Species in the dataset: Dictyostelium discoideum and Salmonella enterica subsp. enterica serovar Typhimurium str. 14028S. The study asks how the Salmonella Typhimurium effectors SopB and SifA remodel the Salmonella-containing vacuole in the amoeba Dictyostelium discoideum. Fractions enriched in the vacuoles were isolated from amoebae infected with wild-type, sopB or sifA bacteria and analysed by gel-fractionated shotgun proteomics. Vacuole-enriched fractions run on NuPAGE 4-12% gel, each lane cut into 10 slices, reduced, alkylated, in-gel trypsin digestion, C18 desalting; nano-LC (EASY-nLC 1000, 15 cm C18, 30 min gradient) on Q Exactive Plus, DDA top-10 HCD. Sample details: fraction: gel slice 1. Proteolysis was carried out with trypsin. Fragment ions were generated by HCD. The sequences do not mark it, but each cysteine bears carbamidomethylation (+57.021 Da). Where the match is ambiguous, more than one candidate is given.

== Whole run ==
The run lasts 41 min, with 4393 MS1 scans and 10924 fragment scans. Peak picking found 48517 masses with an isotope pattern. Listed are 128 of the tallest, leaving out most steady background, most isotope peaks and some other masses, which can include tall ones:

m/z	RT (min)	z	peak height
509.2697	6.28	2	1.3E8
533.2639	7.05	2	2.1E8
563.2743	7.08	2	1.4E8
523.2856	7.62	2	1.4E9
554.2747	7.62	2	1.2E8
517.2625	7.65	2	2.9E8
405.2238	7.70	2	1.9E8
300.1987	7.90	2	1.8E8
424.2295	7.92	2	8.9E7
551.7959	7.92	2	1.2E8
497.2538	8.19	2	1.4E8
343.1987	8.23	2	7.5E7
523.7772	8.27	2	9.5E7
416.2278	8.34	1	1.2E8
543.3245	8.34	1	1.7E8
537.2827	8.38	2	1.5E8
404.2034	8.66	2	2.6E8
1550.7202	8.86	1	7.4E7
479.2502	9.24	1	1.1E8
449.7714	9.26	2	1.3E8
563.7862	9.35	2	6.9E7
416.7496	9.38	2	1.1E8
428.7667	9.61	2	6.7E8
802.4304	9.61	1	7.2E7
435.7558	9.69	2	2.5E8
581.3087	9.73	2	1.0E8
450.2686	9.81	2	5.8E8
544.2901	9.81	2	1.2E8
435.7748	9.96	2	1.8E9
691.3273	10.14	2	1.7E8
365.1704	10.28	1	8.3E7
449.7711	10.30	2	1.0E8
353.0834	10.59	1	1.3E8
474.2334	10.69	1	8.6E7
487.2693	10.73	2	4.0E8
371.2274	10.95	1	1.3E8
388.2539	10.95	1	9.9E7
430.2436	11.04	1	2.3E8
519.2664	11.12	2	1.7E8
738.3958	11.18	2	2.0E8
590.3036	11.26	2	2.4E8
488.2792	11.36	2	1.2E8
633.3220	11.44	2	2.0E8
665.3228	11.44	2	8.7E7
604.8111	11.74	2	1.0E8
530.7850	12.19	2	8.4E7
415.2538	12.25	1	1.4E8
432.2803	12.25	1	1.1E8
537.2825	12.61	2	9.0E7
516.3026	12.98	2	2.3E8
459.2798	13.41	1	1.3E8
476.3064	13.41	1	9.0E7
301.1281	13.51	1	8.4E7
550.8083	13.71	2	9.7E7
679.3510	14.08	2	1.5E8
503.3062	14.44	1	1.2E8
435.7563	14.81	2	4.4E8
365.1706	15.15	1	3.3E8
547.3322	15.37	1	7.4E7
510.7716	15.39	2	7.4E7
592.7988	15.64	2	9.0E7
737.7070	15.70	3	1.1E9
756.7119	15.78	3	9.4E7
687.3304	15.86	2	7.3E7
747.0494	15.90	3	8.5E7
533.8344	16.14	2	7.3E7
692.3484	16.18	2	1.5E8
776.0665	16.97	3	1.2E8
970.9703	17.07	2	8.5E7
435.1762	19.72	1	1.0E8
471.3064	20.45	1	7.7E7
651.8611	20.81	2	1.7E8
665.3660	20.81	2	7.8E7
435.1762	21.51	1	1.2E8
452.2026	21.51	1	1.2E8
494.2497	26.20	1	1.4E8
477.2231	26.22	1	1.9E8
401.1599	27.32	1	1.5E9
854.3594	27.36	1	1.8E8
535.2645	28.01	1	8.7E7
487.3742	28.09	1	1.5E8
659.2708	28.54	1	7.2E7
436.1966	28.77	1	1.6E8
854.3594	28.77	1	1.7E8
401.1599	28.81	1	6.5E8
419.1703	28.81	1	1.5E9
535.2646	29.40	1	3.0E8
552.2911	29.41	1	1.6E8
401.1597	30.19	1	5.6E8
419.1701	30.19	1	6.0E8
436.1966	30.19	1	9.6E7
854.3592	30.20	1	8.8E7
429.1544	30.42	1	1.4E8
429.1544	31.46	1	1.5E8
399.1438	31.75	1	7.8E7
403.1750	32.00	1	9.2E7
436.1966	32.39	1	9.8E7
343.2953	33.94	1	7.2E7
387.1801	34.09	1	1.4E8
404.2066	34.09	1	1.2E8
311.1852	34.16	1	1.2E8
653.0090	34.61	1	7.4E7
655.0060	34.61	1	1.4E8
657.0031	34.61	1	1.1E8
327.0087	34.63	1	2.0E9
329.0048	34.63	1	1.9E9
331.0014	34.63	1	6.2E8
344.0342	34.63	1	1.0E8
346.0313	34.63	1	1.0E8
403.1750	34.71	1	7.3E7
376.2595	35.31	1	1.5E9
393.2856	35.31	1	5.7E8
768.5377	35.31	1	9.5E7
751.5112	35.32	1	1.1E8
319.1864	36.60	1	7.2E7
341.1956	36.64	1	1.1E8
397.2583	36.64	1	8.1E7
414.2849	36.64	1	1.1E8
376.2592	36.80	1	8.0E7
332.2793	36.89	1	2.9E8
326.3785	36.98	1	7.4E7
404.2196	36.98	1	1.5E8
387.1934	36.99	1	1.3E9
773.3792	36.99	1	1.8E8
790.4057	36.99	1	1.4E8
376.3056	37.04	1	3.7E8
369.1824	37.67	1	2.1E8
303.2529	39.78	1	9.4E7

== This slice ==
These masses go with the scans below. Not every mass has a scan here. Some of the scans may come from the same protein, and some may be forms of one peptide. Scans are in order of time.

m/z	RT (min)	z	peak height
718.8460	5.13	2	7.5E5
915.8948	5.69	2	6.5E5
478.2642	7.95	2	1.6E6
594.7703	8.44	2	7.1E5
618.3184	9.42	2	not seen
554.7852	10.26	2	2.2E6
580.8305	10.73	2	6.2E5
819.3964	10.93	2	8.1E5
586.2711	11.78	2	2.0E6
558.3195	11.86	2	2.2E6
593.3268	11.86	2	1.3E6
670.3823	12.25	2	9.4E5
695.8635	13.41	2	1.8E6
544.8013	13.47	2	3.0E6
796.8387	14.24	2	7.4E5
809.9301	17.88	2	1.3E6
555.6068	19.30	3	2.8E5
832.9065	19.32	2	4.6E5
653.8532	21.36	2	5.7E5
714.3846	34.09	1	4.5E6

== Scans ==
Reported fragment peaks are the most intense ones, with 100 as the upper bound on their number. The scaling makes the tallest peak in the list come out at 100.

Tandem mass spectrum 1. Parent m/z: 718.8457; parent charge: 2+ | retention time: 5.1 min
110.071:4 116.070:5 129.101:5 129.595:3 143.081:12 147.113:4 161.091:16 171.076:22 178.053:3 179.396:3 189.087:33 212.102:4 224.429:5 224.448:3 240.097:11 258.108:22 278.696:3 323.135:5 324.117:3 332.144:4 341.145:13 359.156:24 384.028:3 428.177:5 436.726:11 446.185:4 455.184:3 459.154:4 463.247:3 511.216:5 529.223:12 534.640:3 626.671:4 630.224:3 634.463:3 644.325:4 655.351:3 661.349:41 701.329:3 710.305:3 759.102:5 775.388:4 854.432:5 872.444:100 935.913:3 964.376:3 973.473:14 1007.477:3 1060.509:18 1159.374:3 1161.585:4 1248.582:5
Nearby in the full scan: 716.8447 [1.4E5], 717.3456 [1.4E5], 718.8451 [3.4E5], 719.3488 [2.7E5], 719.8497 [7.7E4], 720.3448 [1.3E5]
Peptide call: STSTSTPNPTNTTK
How sure: high
Identified fragments: y8 = 872.444 | y6 = 661.349 | b2 = 189.087 | b4-H2O = 359.156 | b3-H2O = 258.108 | b2-H2O = 171.076 | y10 = 1060.509 | a2 = 161.091 | y8++ = 436.726 | y8-H2O = 854.432 | y1-H2O = 129.101 | b5-H2O = 446.185 | y1 = 147.113 | y7 = 775.388 | PN internal = 212.102 | y11 = 1161.585 | y6-NH3 = 644.325 | y4 = 463.247

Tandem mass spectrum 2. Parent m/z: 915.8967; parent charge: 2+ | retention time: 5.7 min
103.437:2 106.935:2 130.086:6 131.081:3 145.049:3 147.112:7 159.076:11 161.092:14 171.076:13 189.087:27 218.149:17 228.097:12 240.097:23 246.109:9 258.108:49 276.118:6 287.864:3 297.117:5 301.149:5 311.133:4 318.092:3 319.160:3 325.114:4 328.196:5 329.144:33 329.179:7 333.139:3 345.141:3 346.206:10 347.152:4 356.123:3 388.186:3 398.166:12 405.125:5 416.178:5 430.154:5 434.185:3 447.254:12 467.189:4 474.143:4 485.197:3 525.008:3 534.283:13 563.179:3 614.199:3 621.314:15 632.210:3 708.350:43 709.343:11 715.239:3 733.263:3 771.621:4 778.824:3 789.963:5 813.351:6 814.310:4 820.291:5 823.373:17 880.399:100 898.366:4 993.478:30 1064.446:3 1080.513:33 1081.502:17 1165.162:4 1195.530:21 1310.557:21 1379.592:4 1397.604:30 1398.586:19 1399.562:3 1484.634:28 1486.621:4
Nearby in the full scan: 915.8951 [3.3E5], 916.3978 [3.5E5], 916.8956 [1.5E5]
Peptide call: TSSASSDDSLGDSSSTQAK
How sure: high
Identified fragments: y9 = 880.399 | b3-H2O = 258.108 | y7 = 708.350 | b4-H2O = 329.144 | y11 = 1080.513 | y10 = 993.478 | y14 = 1397.604 | y15 = 1484.634 | b2 = 189.087 | y12 = 1195.530 | y13 = 1310.557 | y2 = 218.149 | y8 = 823.373 | y6 = 621.314 | a2 = 161.092 | b2-H2O = 171.076 | y5 = 534.283 | y4 = 447.254 | SSA-H2O internal = 228.097 | SA internal = 159.076 | y3 = 346.206 | SSA internal = 246.109 | y3-NH3 = 329.179 | y1 = 147.112 | b3 = 276.118 | y1-NH3 = 130.086 | y17-NH3++ = 813.351 | TQA internal = 301.149 | y3-H2O = 328.196 | SSDD internal = 405.125 | b9-H2O = 820.291 | b5-H2O = 416.178 | b4 = 347.152 | y14-H2O = 1379.592 | SA-CO internal = 131.081 | b5 = 434.185 | a4 = 319.160 | b8-H2O = 733.263 | SSAS internal = 333.139 | SDD internal = 318.092

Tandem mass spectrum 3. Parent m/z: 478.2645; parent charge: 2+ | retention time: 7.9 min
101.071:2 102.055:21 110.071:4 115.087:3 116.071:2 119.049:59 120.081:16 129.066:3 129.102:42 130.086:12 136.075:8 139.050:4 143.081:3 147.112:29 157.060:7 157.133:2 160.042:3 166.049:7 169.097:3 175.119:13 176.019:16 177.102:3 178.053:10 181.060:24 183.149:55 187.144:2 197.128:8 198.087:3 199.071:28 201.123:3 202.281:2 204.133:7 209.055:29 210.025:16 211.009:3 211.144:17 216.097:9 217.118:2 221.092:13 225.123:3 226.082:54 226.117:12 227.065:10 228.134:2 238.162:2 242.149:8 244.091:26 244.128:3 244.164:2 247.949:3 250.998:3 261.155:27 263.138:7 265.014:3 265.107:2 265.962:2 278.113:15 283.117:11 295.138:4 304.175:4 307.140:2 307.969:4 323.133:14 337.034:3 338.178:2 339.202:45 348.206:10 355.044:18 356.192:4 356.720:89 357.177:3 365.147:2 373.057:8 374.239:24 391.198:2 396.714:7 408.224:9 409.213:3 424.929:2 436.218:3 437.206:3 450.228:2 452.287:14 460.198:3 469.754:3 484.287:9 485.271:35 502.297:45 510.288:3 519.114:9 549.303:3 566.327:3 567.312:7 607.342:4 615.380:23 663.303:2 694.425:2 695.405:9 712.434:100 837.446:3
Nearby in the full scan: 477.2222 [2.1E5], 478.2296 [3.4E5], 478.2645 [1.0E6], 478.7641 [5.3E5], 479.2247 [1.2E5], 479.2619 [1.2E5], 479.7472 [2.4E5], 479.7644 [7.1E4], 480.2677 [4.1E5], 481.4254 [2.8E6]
Peptide call: ENPIQLNK
How sure: high
Identified fragments: y6 = 712.434 | y6++ = 356.720 | PI-CO internal = 183.149 | b2-H2O = 226.082 | PIQ internal = 339.202 | y4 = 502.297 | y1-H2O = 129.102 | y4-NH3 = 485.271 | y1 = 147.112 | y2 = 261.155 | b2 = 244.091 | y3 = 374.239 | y5 = 615.380 | a1 = 102.055 | PI internal = 211.144 | PIQL internal = 452.287 | b3-H2O = 323.133 | y1-NH3 = 130.086 | b2-NH3 = 227.065 | y6-NH3++ = 348.206 | y4-H2O = 484.287 | a2 = 216.097 | y6-NH3 = 695.405 | IQ internal = 242.149 | QLN internal = 356.192 | PIQLN internal = 566.327 | b4-H2O = 436.218 | b4-NH3 = 437.206 | y2-NH3 = 244.128 | precursor-NH3++ = 469.754 | imm. Q = 101.071 | LN internal = 228.134

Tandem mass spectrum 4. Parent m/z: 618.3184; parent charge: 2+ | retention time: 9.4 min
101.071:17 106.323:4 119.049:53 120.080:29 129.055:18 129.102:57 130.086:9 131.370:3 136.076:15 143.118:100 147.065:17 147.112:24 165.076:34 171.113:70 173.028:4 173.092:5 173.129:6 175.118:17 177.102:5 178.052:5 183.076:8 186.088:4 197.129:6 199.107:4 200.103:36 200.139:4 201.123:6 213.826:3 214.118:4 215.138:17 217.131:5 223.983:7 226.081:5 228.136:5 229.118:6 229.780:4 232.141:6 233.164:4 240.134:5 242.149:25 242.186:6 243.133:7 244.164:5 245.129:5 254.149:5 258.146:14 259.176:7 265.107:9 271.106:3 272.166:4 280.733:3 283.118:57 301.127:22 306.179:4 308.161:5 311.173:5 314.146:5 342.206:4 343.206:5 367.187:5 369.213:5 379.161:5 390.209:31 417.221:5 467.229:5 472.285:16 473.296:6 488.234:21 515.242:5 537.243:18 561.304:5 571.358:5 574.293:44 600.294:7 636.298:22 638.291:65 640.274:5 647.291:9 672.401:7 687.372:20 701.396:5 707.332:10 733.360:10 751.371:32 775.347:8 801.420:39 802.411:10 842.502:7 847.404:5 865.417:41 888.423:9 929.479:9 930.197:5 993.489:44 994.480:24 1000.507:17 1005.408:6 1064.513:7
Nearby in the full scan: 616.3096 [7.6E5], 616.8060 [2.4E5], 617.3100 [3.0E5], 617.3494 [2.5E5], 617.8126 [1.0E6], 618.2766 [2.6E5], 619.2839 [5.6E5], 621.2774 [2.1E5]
Peptide call: GLAQNLTM[+15.9949]GTGR selected as M+1
How sure: high
Identified fragments: a2 = 143.118 | b2 = 171.113 | y6 = 638.291 | y6-CH4SO = 574.293 | y8 = 865.417 | y8-CH4SO = 801.420 | y7 = 751.371 | y4 = 390.209 | b3 = 242.149 | y9-H2O++ = 488.234 | y5 = 537.243 | imm. Q = 101.071 | y1 = 175.118 | y7-H2O = 733.360 | y9-CH4SO = 929.479 | y10 = 1064.513 | y2 = 232.141 | y8-H2O = 847.404 | AQN internal = 314.146 | y7-H2O++ = 367.187

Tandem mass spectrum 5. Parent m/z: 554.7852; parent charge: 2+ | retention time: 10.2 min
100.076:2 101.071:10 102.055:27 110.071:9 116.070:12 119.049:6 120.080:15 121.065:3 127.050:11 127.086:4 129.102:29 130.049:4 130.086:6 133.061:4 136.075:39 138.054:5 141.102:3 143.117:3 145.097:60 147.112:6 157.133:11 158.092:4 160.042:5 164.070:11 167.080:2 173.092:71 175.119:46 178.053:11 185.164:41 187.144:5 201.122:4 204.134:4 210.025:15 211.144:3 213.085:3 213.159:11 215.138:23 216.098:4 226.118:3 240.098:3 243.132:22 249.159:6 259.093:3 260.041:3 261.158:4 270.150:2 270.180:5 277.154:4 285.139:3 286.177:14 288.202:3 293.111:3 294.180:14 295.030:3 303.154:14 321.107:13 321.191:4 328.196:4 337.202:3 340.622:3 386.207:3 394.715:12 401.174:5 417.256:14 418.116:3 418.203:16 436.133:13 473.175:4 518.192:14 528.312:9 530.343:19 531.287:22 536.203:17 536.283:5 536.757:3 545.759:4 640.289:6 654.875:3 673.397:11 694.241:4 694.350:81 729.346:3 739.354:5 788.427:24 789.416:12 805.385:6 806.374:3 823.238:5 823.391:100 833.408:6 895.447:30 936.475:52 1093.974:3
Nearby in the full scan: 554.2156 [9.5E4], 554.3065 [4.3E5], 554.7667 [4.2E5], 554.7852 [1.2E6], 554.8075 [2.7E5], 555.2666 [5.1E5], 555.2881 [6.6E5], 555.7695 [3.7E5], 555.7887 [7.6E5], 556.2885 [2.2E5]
Peptide call: TAIEYINER
How sure: high
Identified fragments: y6 = 823.391 | y5 = 694.350 | b2 = 173.092 | a2 = 145.097 | y7 = 936.475 | y1 = 175.119 | imm. Y = 136.075 | imm. E = 102.055 | IE-CO internal = 215.138 | y4 = 531.287 | IE internal = 243.132 | y3 = 418.203 | b3 = 286.177 | y6-H2O = 805.385 | YI-CO internal = 249.159 | y3-NH3 = 401.174 | YI internal = 277.154 | y1-NH3 = 158.092 | EY internal = 293.111

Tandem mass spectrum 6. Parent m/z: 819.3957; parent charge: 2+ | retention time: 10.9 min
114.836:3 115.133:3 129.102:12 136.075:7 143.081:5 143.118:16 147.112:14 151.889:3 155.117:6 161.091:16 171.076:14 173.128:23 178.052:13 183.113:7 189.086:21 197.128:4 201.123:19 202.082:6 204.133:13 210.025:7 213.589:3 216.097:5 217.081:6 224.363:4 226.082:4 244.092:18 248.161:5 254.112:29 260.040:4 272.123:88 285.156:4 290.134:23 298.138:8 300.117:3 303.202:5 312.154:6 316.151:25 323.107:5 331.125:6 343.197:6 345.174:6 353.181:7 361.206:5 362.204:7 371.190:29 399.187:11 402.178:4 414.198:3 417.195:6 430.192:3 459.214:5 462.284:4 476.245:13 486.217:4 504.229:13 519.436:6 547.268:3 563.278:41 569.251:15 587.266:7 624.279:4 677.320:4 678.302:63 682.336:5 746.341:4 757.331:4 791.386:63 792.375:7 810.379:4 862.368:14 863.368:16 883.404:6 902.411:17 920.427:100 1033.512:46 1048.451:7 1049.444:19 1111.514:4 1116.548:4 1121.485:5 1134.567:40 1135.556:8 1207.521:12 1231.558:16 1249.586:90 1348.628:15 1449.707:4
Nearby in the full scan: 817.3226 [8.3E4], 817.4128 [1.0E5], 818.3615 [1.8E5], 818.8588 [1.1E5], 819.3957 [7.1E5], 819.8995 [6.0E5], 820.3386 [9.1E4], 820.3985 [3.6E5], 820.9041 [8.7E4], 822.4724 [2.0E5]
Peptide call: TSTVDTLEIDSNNTK
How sure: high
Identified fragments: y8 = 920.427 | y11 = 1249.586 | b3-H2O = 272.123 | y7 = 791.386 | y6 = 678.302 | y9 = 1033.512 | y5 = 563.278 | y10 = 1134.567 | b4-H2O = 371.190 | TVD internal = 316.151 | b3 = 290.134 | TV-CO internal = 173.128 | b2 = 189.086 | TV internal = 201.123 | y8-H2O = 902.411 | a2 = 161.091 | b2-H2O = 171.076 | y1 = 147.112 | b5 = 504.229 | y4 = 476.245 | y1-H2O = 129.102 | TVD-H2O internal = 298.138 | b6-H2O = 587.266 | TV-H2O internal = 183.113 | y3 = 362.204 | TVDT internal = 417.195 | y3-NH3 = 345.174 | SN internal = 202.082 | DT internal = 217.081 | y4-NH3 = 459.214 | NT internal = 216.097 | y2 = 248.161 | b5-H2O = 486.217 | y10-H2O = 1116.548 | y13 = 1449.707 | IDSN internal = 430.192

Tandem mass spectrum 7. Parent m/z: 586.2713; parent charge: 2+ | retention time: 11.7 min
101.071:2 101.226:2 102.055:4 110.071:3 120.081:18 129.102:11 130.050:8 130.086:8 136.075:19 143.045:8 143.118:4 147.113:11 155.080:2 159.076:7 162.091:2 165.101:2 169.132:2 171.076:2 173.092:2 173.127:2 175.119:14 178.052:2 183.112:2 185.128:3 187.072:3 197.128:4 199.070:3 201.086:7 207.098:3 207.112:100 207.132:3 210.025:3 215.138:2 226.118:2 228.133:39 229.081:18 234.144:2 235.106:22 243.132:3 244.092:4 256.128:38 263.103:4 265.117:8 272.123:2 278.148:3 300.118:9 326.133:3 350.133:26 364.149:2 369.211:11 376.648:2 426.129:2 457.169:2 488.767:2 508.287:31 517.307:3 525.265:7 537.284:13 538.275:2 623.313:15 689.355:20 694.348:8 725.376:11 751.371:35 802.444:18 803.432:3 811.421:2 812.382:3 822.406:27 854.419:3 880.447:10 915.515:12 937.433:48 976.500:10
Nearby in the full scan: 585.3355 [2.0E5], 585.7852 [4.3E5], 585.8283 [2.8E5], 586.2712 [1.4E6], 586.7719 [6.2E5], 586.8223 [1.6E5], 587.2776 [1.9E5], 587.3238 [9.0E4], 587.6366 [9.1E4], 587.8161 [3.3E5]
Peptide call: SFDAGADGYIR
How sure: fairly high
Identified fragments: a2 = 207.112 | y9 = 937.433 | y7 = 751.371 | y4 = 508.287 | y8 = 822.406 | b3 = 350.133 | b2 = 235.106 | imm. Y = 136.075 | imm. F = 120.081 | y5 = 623.313 | y1 = 175.119 | y6 = 694.348 | DA-CO internal = 159.076 | FD internal = 263.103 | DAG internal = 244.092 | DA internal = 187.072

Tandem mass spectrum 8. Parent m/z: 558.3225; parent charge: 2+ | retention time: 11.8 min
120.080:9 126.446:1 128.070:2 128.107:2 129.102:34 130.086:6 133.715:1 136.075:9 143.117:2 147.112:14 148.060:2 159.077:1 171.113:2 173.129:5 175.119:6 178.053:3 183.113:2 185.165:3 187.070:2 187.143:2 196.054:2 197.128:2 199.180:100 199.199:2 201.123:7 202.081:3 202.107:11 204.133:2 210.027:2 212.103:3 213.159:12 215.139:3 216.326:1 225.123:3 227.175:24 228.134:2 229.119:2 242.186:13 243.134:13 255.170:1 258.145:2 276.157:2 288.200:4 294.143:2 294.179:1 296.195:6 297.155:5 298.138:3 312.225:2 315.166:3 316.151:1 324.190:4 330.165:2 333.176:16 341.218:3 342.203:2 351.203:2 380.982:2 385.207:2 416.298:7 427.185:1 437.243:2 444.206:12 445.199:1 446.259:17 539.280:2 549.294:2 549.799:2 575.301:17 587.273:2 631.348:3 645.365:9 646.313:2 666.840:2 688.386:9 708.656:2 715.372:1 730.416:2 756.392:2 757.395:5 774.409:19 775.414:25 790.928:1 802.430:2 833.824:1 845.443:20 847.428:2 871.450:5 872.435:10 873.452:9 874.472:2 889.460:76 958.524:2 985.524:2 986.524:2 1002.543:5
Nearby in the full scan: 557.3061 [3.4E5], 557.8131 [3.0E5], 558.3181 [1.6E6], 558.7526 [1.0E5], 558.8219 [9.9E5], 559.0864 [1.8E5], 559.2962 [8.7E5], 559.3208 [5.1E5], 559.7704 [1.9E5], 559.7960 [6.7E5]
Peptide call: LINSIEIGEK
How sure: fairly high
Identified fragments: a2 = 199.180 | y8 = 889.460 | y1-H2O = 129.102 | y7 = 775.414 | b2 = 227.175 | y4 = 446.259 | y5 = 575.301 | y3 = 333.176 | y1 = 147.112 | IE internal = 243.134 | NSIE internal = 444.206 | y8-NH3 = 872.435 | y6 = 688.386 | SI internal = 201.123 | y1-NH3 = 130.086 | y8-H2O = 871.450 | SI-CO internal = 173.129 | y9 = 1002.543 | b3-NH3 = 324.190 | y3-H2O = 315.166 | IE-H2O internal = 225.123 | b3 = 341.218 | NS internal = 202.081 | IE-CO internal = 215.139 | precursor-NH3++ = 549.799 | IG-CO internal = 143.117 | y2-H2O = 258.145 | y2 = 276.157 | SI-H2O internal = 183.113 | IN internal = 228.134 | SIE internal = 330.165 | y9-NH3 = 985.524 | GE internal = 187.070 | IG internal = 171.113 | y3-NH3 = 316.151 | GE-CO internal = 159.077

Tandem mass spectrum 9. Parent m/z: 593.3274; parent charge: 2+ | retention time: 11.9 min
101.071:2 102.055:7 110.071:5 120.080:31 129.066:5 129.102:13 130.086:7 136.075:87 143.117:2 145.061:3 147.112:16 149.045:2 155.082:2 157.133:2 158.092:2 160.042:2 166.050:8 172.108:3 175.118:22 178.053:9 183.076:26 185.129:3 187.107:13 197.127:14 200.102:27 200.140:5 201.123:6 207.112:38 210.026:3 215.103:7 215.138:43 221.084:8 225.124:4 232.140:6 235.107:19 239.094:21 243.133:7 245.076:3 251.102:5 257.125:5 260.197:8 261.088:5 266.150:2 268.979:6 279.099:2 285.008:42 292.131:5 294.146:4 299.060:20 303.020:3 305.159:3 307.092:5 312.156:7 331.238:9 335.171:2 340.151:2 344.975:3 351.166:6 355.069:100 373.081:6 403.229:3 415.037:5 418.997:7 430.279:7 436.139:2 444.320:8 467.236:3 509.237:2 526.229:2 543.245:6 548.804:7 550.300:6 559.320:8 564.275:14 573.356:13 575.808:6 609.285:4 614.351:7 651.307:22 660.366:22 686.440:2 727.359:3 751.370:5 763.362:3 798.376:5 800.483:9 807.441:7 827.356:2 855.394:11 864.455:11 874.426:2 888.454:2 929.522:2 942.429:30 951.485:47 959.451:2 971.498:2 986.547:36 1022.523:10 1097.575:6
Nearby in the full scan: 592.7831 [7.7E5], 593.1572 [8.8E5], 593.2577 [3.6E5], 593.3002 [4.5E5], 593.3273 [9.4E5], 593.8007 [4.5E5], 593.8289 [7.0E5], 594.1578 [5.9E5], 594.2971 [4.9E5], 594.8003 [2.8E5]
Peptide call: AQGENIEIALK
How sure: high
Identified fragments: y9 = 986.547 | b2 = 200.102 | b2-NH3 = 183.076 | y1 = 147.112 | y5 = 573.356 | y1-H2O = 129.102 | b10-NH3 = 1022.523 | y3 = 331.238 | y7 = 800.483 | y2 = 260.197 | y4 = 444.320 | y1-NH3 = 130.086 | imm. E = 102.055 | y10-H2O++ = 548.804 | y10-NH3 = 1097.575 | b3 = 257.125 | a2 = 172.108 | y6 = 686.440 | imm. Q = 101.071 | y8 = 929.522
Looks chimeric with: YASGFTEVVGR, 2+, precursor 593.30. Ions: y1 = 175.118 | y2 = 232.140 | b2 = 235.107 | y4 = 430.279 | b5 = 526.229 | y5 = 559.320 | y6 = 660.366 | y8 = 864.455 | y9 = 951.485

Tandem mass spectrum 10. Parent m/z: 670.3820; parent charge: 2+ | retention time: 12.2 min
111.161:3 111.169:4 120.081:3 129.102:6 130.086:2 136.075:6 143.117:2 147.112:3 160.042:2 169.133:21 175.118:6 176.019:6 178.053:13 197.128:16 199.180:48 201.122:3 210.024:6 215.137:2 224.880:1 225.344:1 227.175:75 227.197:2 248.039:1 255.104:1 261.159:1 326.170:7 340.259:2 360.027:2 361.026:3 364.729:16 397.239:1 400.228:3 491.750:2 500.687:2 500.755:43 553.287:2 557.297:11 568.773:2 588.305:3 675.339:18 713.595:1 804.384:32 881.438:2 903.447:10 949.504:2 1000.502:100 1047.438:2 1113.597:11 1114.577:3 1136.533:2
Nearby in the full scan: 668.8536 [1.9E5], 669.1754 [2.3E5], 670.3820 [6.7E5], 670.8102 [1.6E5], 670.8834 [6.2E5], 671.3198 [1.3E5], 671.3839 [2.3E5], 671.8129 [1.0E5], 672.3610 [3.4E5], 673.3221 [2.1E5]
Peptide call: IIIPVESSTPQR
How sure: high
Identified fragments: y9 = 1000.502 | b2 = 227.175 | a2 = 199.180 | y9++ = 500.755 | y7 = 804.384 | PV-CO internal = 169.133 | y6 = 675.339 | PV internal = 197.128 | y10 = 1113.597 | y10++ = 557.297 | y8 = 903.447 | PVE internal = 326.170 | y1 = 175.118 | y3 = 400.228 | y5 = 588.305 | b3 = 340.259 | y9-H2O++ = 491.750

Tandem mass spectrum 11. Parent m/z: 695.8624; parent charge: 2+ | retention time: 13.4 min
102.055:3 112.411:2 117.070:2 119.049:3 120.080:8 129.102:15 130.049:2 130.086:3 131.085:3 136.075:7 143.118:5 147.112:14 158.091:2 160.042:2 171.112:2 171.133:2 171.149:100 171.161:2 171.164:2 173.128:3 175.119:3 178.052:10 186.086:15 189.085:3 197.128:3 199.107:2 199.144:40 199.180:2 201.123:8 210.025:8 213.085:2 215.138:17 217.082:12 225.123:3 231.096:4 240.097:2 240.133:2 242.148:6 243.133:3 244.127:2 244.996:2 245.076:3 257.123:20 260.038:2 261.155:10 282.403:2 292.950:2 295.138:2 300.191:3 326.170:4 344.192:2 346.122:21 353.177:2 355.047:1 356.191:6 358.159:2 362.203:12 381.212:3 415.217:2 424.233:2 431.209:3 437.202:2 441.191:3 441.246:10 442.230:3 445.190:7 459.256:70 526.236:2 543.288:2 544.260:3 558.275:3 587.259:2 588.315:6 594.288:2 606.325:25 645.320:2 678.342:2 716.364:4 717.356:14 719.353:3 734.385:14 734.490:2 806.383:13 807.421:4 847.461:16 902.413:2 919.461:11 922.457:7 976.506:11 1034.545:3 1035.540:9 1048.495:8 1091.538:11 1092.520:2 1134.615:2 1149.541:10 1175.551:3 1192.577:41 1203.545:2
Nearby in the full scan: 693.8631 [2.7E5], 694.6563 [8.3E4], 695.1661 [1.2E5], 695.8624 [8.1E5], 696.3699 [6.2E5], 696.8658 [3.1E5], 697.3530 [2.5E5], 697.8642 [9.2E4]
Peptide call: VVTDEIQFPTNK
How sure: high
Identified fragments: a2 = 171.149 | y4 = 459.256 | y10 = 1192.577 | b2 = 199.144 | y5 = 606.325 | TDE internal = 346.122 | EI-CO internal = 215.138 | y7 = 847.461 | y1-H2O = 129.102 | y6 = 734.385 | y1 = 147.112 | y6-NH3 = 717.356 | TD internal = 217.082 | y3 = 362.203 | y8 = 976.506 | y9 = 1091.538 | y4-H2O = 441.246 | y2 = 261.155 | imm. F = 120.080 | VT internal = 201.123 | VTDE internal = 445.190 | IQ internal = 242.148 | y5-H2O = 588.315 | y6-H2O = 716.364 | EI-H2O internal = 225.123 | EI internal = 243.133 | TD-CO internal = 189.085 | y4-NH3 = 442.230 | VT-CO internal = 173.128 | imm. E = 102.055 | DE internal = 245.076 | y1-NH3 = 130.086 | y10-NH3 = 1175.551 | b3 = 300.191 | b5 = 544.260 | y2-NH3 = 244.127 | y3-H2O = 344.192 | PT-CO internal = 171.112 | PT internal = 199.107 | y7++ = 424.233 | b4 = 415.217 | DEI internal = 358.159

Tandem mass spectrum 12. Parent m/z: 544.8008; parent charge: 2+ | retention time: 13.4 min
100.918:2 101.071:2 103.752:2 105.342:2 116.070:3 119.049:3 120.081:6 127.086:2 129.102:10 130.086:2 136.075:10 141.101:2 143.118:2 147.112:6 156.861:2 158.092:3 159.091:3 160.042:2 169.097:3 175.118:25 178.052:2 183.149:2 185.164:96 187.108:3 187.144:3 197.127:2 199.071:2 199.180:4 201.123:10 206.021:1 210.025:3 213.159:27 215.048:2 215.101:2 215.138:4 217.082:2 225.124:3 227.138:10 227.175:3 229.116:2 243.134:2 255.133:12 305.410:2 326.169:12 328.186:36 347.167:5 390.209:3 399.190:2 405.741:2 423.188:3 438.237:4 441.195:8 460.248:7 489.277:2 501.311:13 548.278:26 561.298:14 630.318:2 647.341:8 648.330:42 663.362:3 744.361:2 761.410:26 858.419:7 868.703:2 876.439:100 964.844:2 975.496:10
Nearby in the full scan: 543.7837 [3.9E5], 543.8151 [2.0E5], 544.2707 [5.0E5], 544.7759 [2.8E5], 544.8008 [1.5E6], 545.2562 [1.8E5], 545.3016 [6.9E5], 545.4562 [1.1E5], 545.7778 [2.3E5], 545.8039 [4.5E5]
Peptide call: LVDLSTIGDR
How sure: high
Identified fragments: y8 = 876.439 | a2 = 185.164 | y6 = 648.330 | b3 = 328.186 | b2 = 213.159 | y7 = 761.410 | y1 = 175.118 | y5 = 561.298 | LS internal = 201.123 | y4 = 460.248 | y3 = 347.167 | TI internal = 215.138 | y1-NH3 = 158.092 | TI-CO internal = 187.144 | VD-CO internal = 187.108 | VD internal = 215.101 | y6-H2O = 630.318 | DL internal = 229.116 | TI-H2O internal = 197.127

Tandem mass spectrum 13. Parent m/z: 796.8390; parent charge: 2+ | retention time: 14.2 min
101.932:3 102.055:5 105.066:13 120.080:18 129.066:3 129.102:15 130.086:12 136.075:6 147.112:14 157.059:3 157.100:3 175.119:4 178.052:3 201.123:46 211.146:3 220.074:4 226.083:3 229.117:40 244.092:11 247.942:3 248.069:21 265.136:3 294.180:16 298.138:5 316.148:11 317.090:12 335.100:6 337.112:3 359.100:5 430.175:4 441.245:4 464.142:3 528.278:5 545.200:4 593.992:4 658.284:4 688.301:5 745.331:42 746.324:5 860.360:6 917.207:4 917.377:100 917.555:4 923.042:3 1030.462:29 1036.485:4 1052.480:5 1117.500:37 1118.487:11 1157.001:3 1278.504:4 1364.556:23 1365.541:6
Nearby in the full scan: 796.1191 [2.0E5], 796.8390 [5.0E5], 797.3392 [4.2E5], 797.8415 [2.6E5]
Peptide call: VESCSIGDGCSFFK
How sure: high
Identified fragments: y8 = 917.377 | a2 = 201.123 | y6 = 745.331 | b2 = 229.117 | y10 = 1117.500 | y9 = 1030.462 | y12 = 1364.556 | SC internal = 248.069 | imm. F = 120.080 | y2 = 294.180 | y1-H2O = 129.102 | y1 = 147.112 | SCS-H2O internal = 317.090 | y1-NH3 = 130.086 | b3 = 316.148 | y7 = 860.360 | SCS internal = 335.100 | y4 = 528.278 | imm. E = 102.055 | b3-H2O = 298.138 | b5-H2O = 545.200 | y3 = 441.245 | SC-CO internal = 220.074 | b6-H2O = 658.284 | ESCS internal = 464.142

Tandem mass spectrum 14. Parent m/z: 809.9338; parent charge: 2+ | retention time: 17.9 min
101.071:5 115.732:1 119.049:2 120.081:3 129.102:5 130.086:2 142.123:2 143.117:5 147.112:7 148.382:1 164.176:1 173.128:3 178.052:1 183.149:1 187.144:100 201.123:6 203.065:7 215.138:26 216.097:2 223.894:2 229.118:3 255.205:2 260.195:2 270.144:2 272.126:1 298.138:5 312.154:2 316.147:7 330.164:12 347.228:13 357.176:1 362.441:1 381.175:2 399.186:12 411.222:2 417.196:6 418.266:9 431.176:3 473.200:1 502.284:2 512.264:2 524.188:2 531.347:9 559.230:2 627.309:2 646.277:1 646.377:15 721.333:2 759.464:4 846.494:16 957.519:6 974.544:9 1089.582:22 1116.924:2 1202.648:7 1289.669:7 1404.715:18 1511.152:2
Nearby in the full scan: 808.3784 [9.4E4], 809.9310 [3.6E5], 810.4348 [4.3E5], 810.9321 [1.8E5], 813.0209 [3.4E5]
Peptide call: TIDSLDQSIDLASLK
How sure: high
Identified fragments: a2 = 187.144 | b2 = 215.138 | y10 = 1089.582 | y13 = 1404.715 | y8 = 846.494 | y6 = 646.377 | y3 = 347.228 | b3 = 330.164 | b4-H2O = 399.186 | y5 = 531.347 | y9 = 974.544 | y4 = 418.266 | DS internal = 203.065 | IDS internal = 316.147 | y11 = 1202.648 | y1 = 147.112 | b4 = 417.196 | y9-NH3 = 957.519 | SL internal = 201.123 | IDS-H2O internal = 298.138 | y1-H2O = 129.102 | imm. Q = 101.071 | y7 = 759.464 | DSLD internal = 431.176 | ID internal = 229.118 | SL-CO internal = 173.128 | y2 = 260.195 | y1-NH3 = 130.086 | b3-H2O = 312.154 | b5-H2O = 512.264 | QS internal = 216.097 | LDQ internal = 357.176

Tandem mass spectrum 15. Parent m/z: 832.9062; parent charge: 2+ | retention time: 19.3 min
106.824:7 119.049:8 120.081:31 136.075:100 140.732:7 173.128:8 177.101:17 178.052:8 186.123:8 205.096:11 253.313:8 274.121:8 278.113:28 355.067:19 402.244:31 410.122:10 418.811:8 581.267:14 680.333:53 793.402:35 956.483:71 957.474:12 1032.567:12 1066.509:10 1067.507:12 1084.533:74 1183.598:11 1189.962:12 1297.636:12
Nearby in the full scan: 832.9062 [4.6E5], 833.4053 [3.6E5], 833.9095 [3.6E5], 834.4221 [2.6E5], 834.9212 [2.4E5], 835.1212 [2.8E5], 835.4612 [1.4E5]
Peptide call: GFYNVQYIYDNLR
How sure: high
Identified fragments: imm. Y = 136.075 | y8 = 1084.533 | y7 = 956.483 | y5 = 680.333 | y3 = 402.244 | imm. F = 120.081 | YN internal = 278.113 | a2 = 177.101 | b5 = 581.267 | y10 = 1297.636 | y8-NH3 = 1067.507 | y9 = 1183.598 | b2 = 205.096

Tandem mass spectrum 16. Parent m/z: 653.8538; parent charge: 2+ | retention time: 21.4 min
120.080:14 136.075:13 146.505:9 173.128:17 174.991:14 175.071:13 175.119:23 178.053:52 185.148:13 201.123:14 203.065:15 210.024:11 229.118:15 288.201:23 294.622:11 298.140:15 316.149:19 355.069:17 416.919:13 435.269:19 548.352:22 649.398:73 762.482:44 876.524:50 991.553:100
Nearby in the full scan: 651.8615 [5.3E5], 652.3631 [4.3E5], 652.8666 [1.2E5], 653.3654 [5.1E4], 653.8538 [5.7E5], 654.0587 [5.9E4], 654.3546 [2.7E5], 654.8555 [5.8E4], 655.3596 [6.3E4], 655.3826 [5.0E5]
Peptide call: DSIDNLTLFLR
How sure: high
Identified fragments: y8 = 991.553 | y5 = 649.398 | y7 = 876.524 | y6 = 762.482 | y2 = 288.201 | y1 = 175.119 | y4 = 548.352 | b3 = 316.149 | y3 = 435.269 | SI-CO internal = 173.128 | b3-H2O = 298.140 | ID internal = 229.118 | b2 = 203.065 | SI internal = 201.123 | imm. F = 120.080 | a2 = 175.071

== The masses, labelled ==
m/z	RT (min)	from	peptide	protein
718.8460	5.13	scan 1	STSTSTPNPTNTTK	pks16
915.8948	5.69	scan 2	TSSASSDDSLGDSSSTQAK	pks16
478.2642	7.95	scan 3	ENPIQLNK	pks16 (or a close relative)
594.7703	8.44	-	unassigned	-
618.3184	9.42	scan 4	GLAQNLTM[+15.9949]GTGR selected as M+1	pks16 (or a close relative)
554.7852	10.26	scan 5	TAIEYINER	pks16 (or a close relative)
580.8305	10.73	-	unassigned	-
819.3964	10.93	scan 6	TSTVDTLEIDSNNTK	pks16
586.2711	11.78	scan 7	SFDAGADGYIR	pks16 (or a close relative)
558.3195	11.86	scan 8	LINSIEIGEK	pks16 (or a close relative)
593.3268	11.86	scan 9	AQGENIEIALK	pks16 (or a close relative)
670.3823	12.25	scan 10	IIIPVESSTPQR	a variant or close relative of THH1/TOM1/TOM3 domain-containing protein (Q54WK9)
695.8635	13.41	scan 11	VVTDEIQFPTNK	pks16
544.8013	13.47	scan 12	LVDLSTIGDR	pks16 (or a close relative)
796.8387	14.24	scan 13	VESCSIGDGCSFFK	pks16 (or a close relative)
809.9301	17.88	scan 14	TIDSLDQSIDLASLK	pks16
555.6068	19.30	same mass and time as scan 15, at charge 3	GFYNVQYIYDNLR	pks16 (or a close relative)
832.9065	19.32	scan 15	GFYNVQYIYDNLR	pks16 (or a close relative)
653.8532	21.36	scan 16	DSIDNLTLFLR	pks16 (or a close relative)
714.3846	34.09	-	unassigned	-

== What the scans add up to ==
- Scans 1, 2, 3, 4, 5, 6, 7, 8, 9, 11, 12, 13, 14, 15 and 16: 15 peptides of Probable polyketide synthase 16 (pks16, Q869W9). These scans cover residues 232-242, 291-301, 400-411, 667-678, 785-797, 1099-1112, 1288-1302, 1313-1327, 1437-1446, 1796-1816, 2172-2180, 2206-2213, 2496-2514 and 2583-2596 of its 2603 residues. 10 of the peptides could also come from a close relative.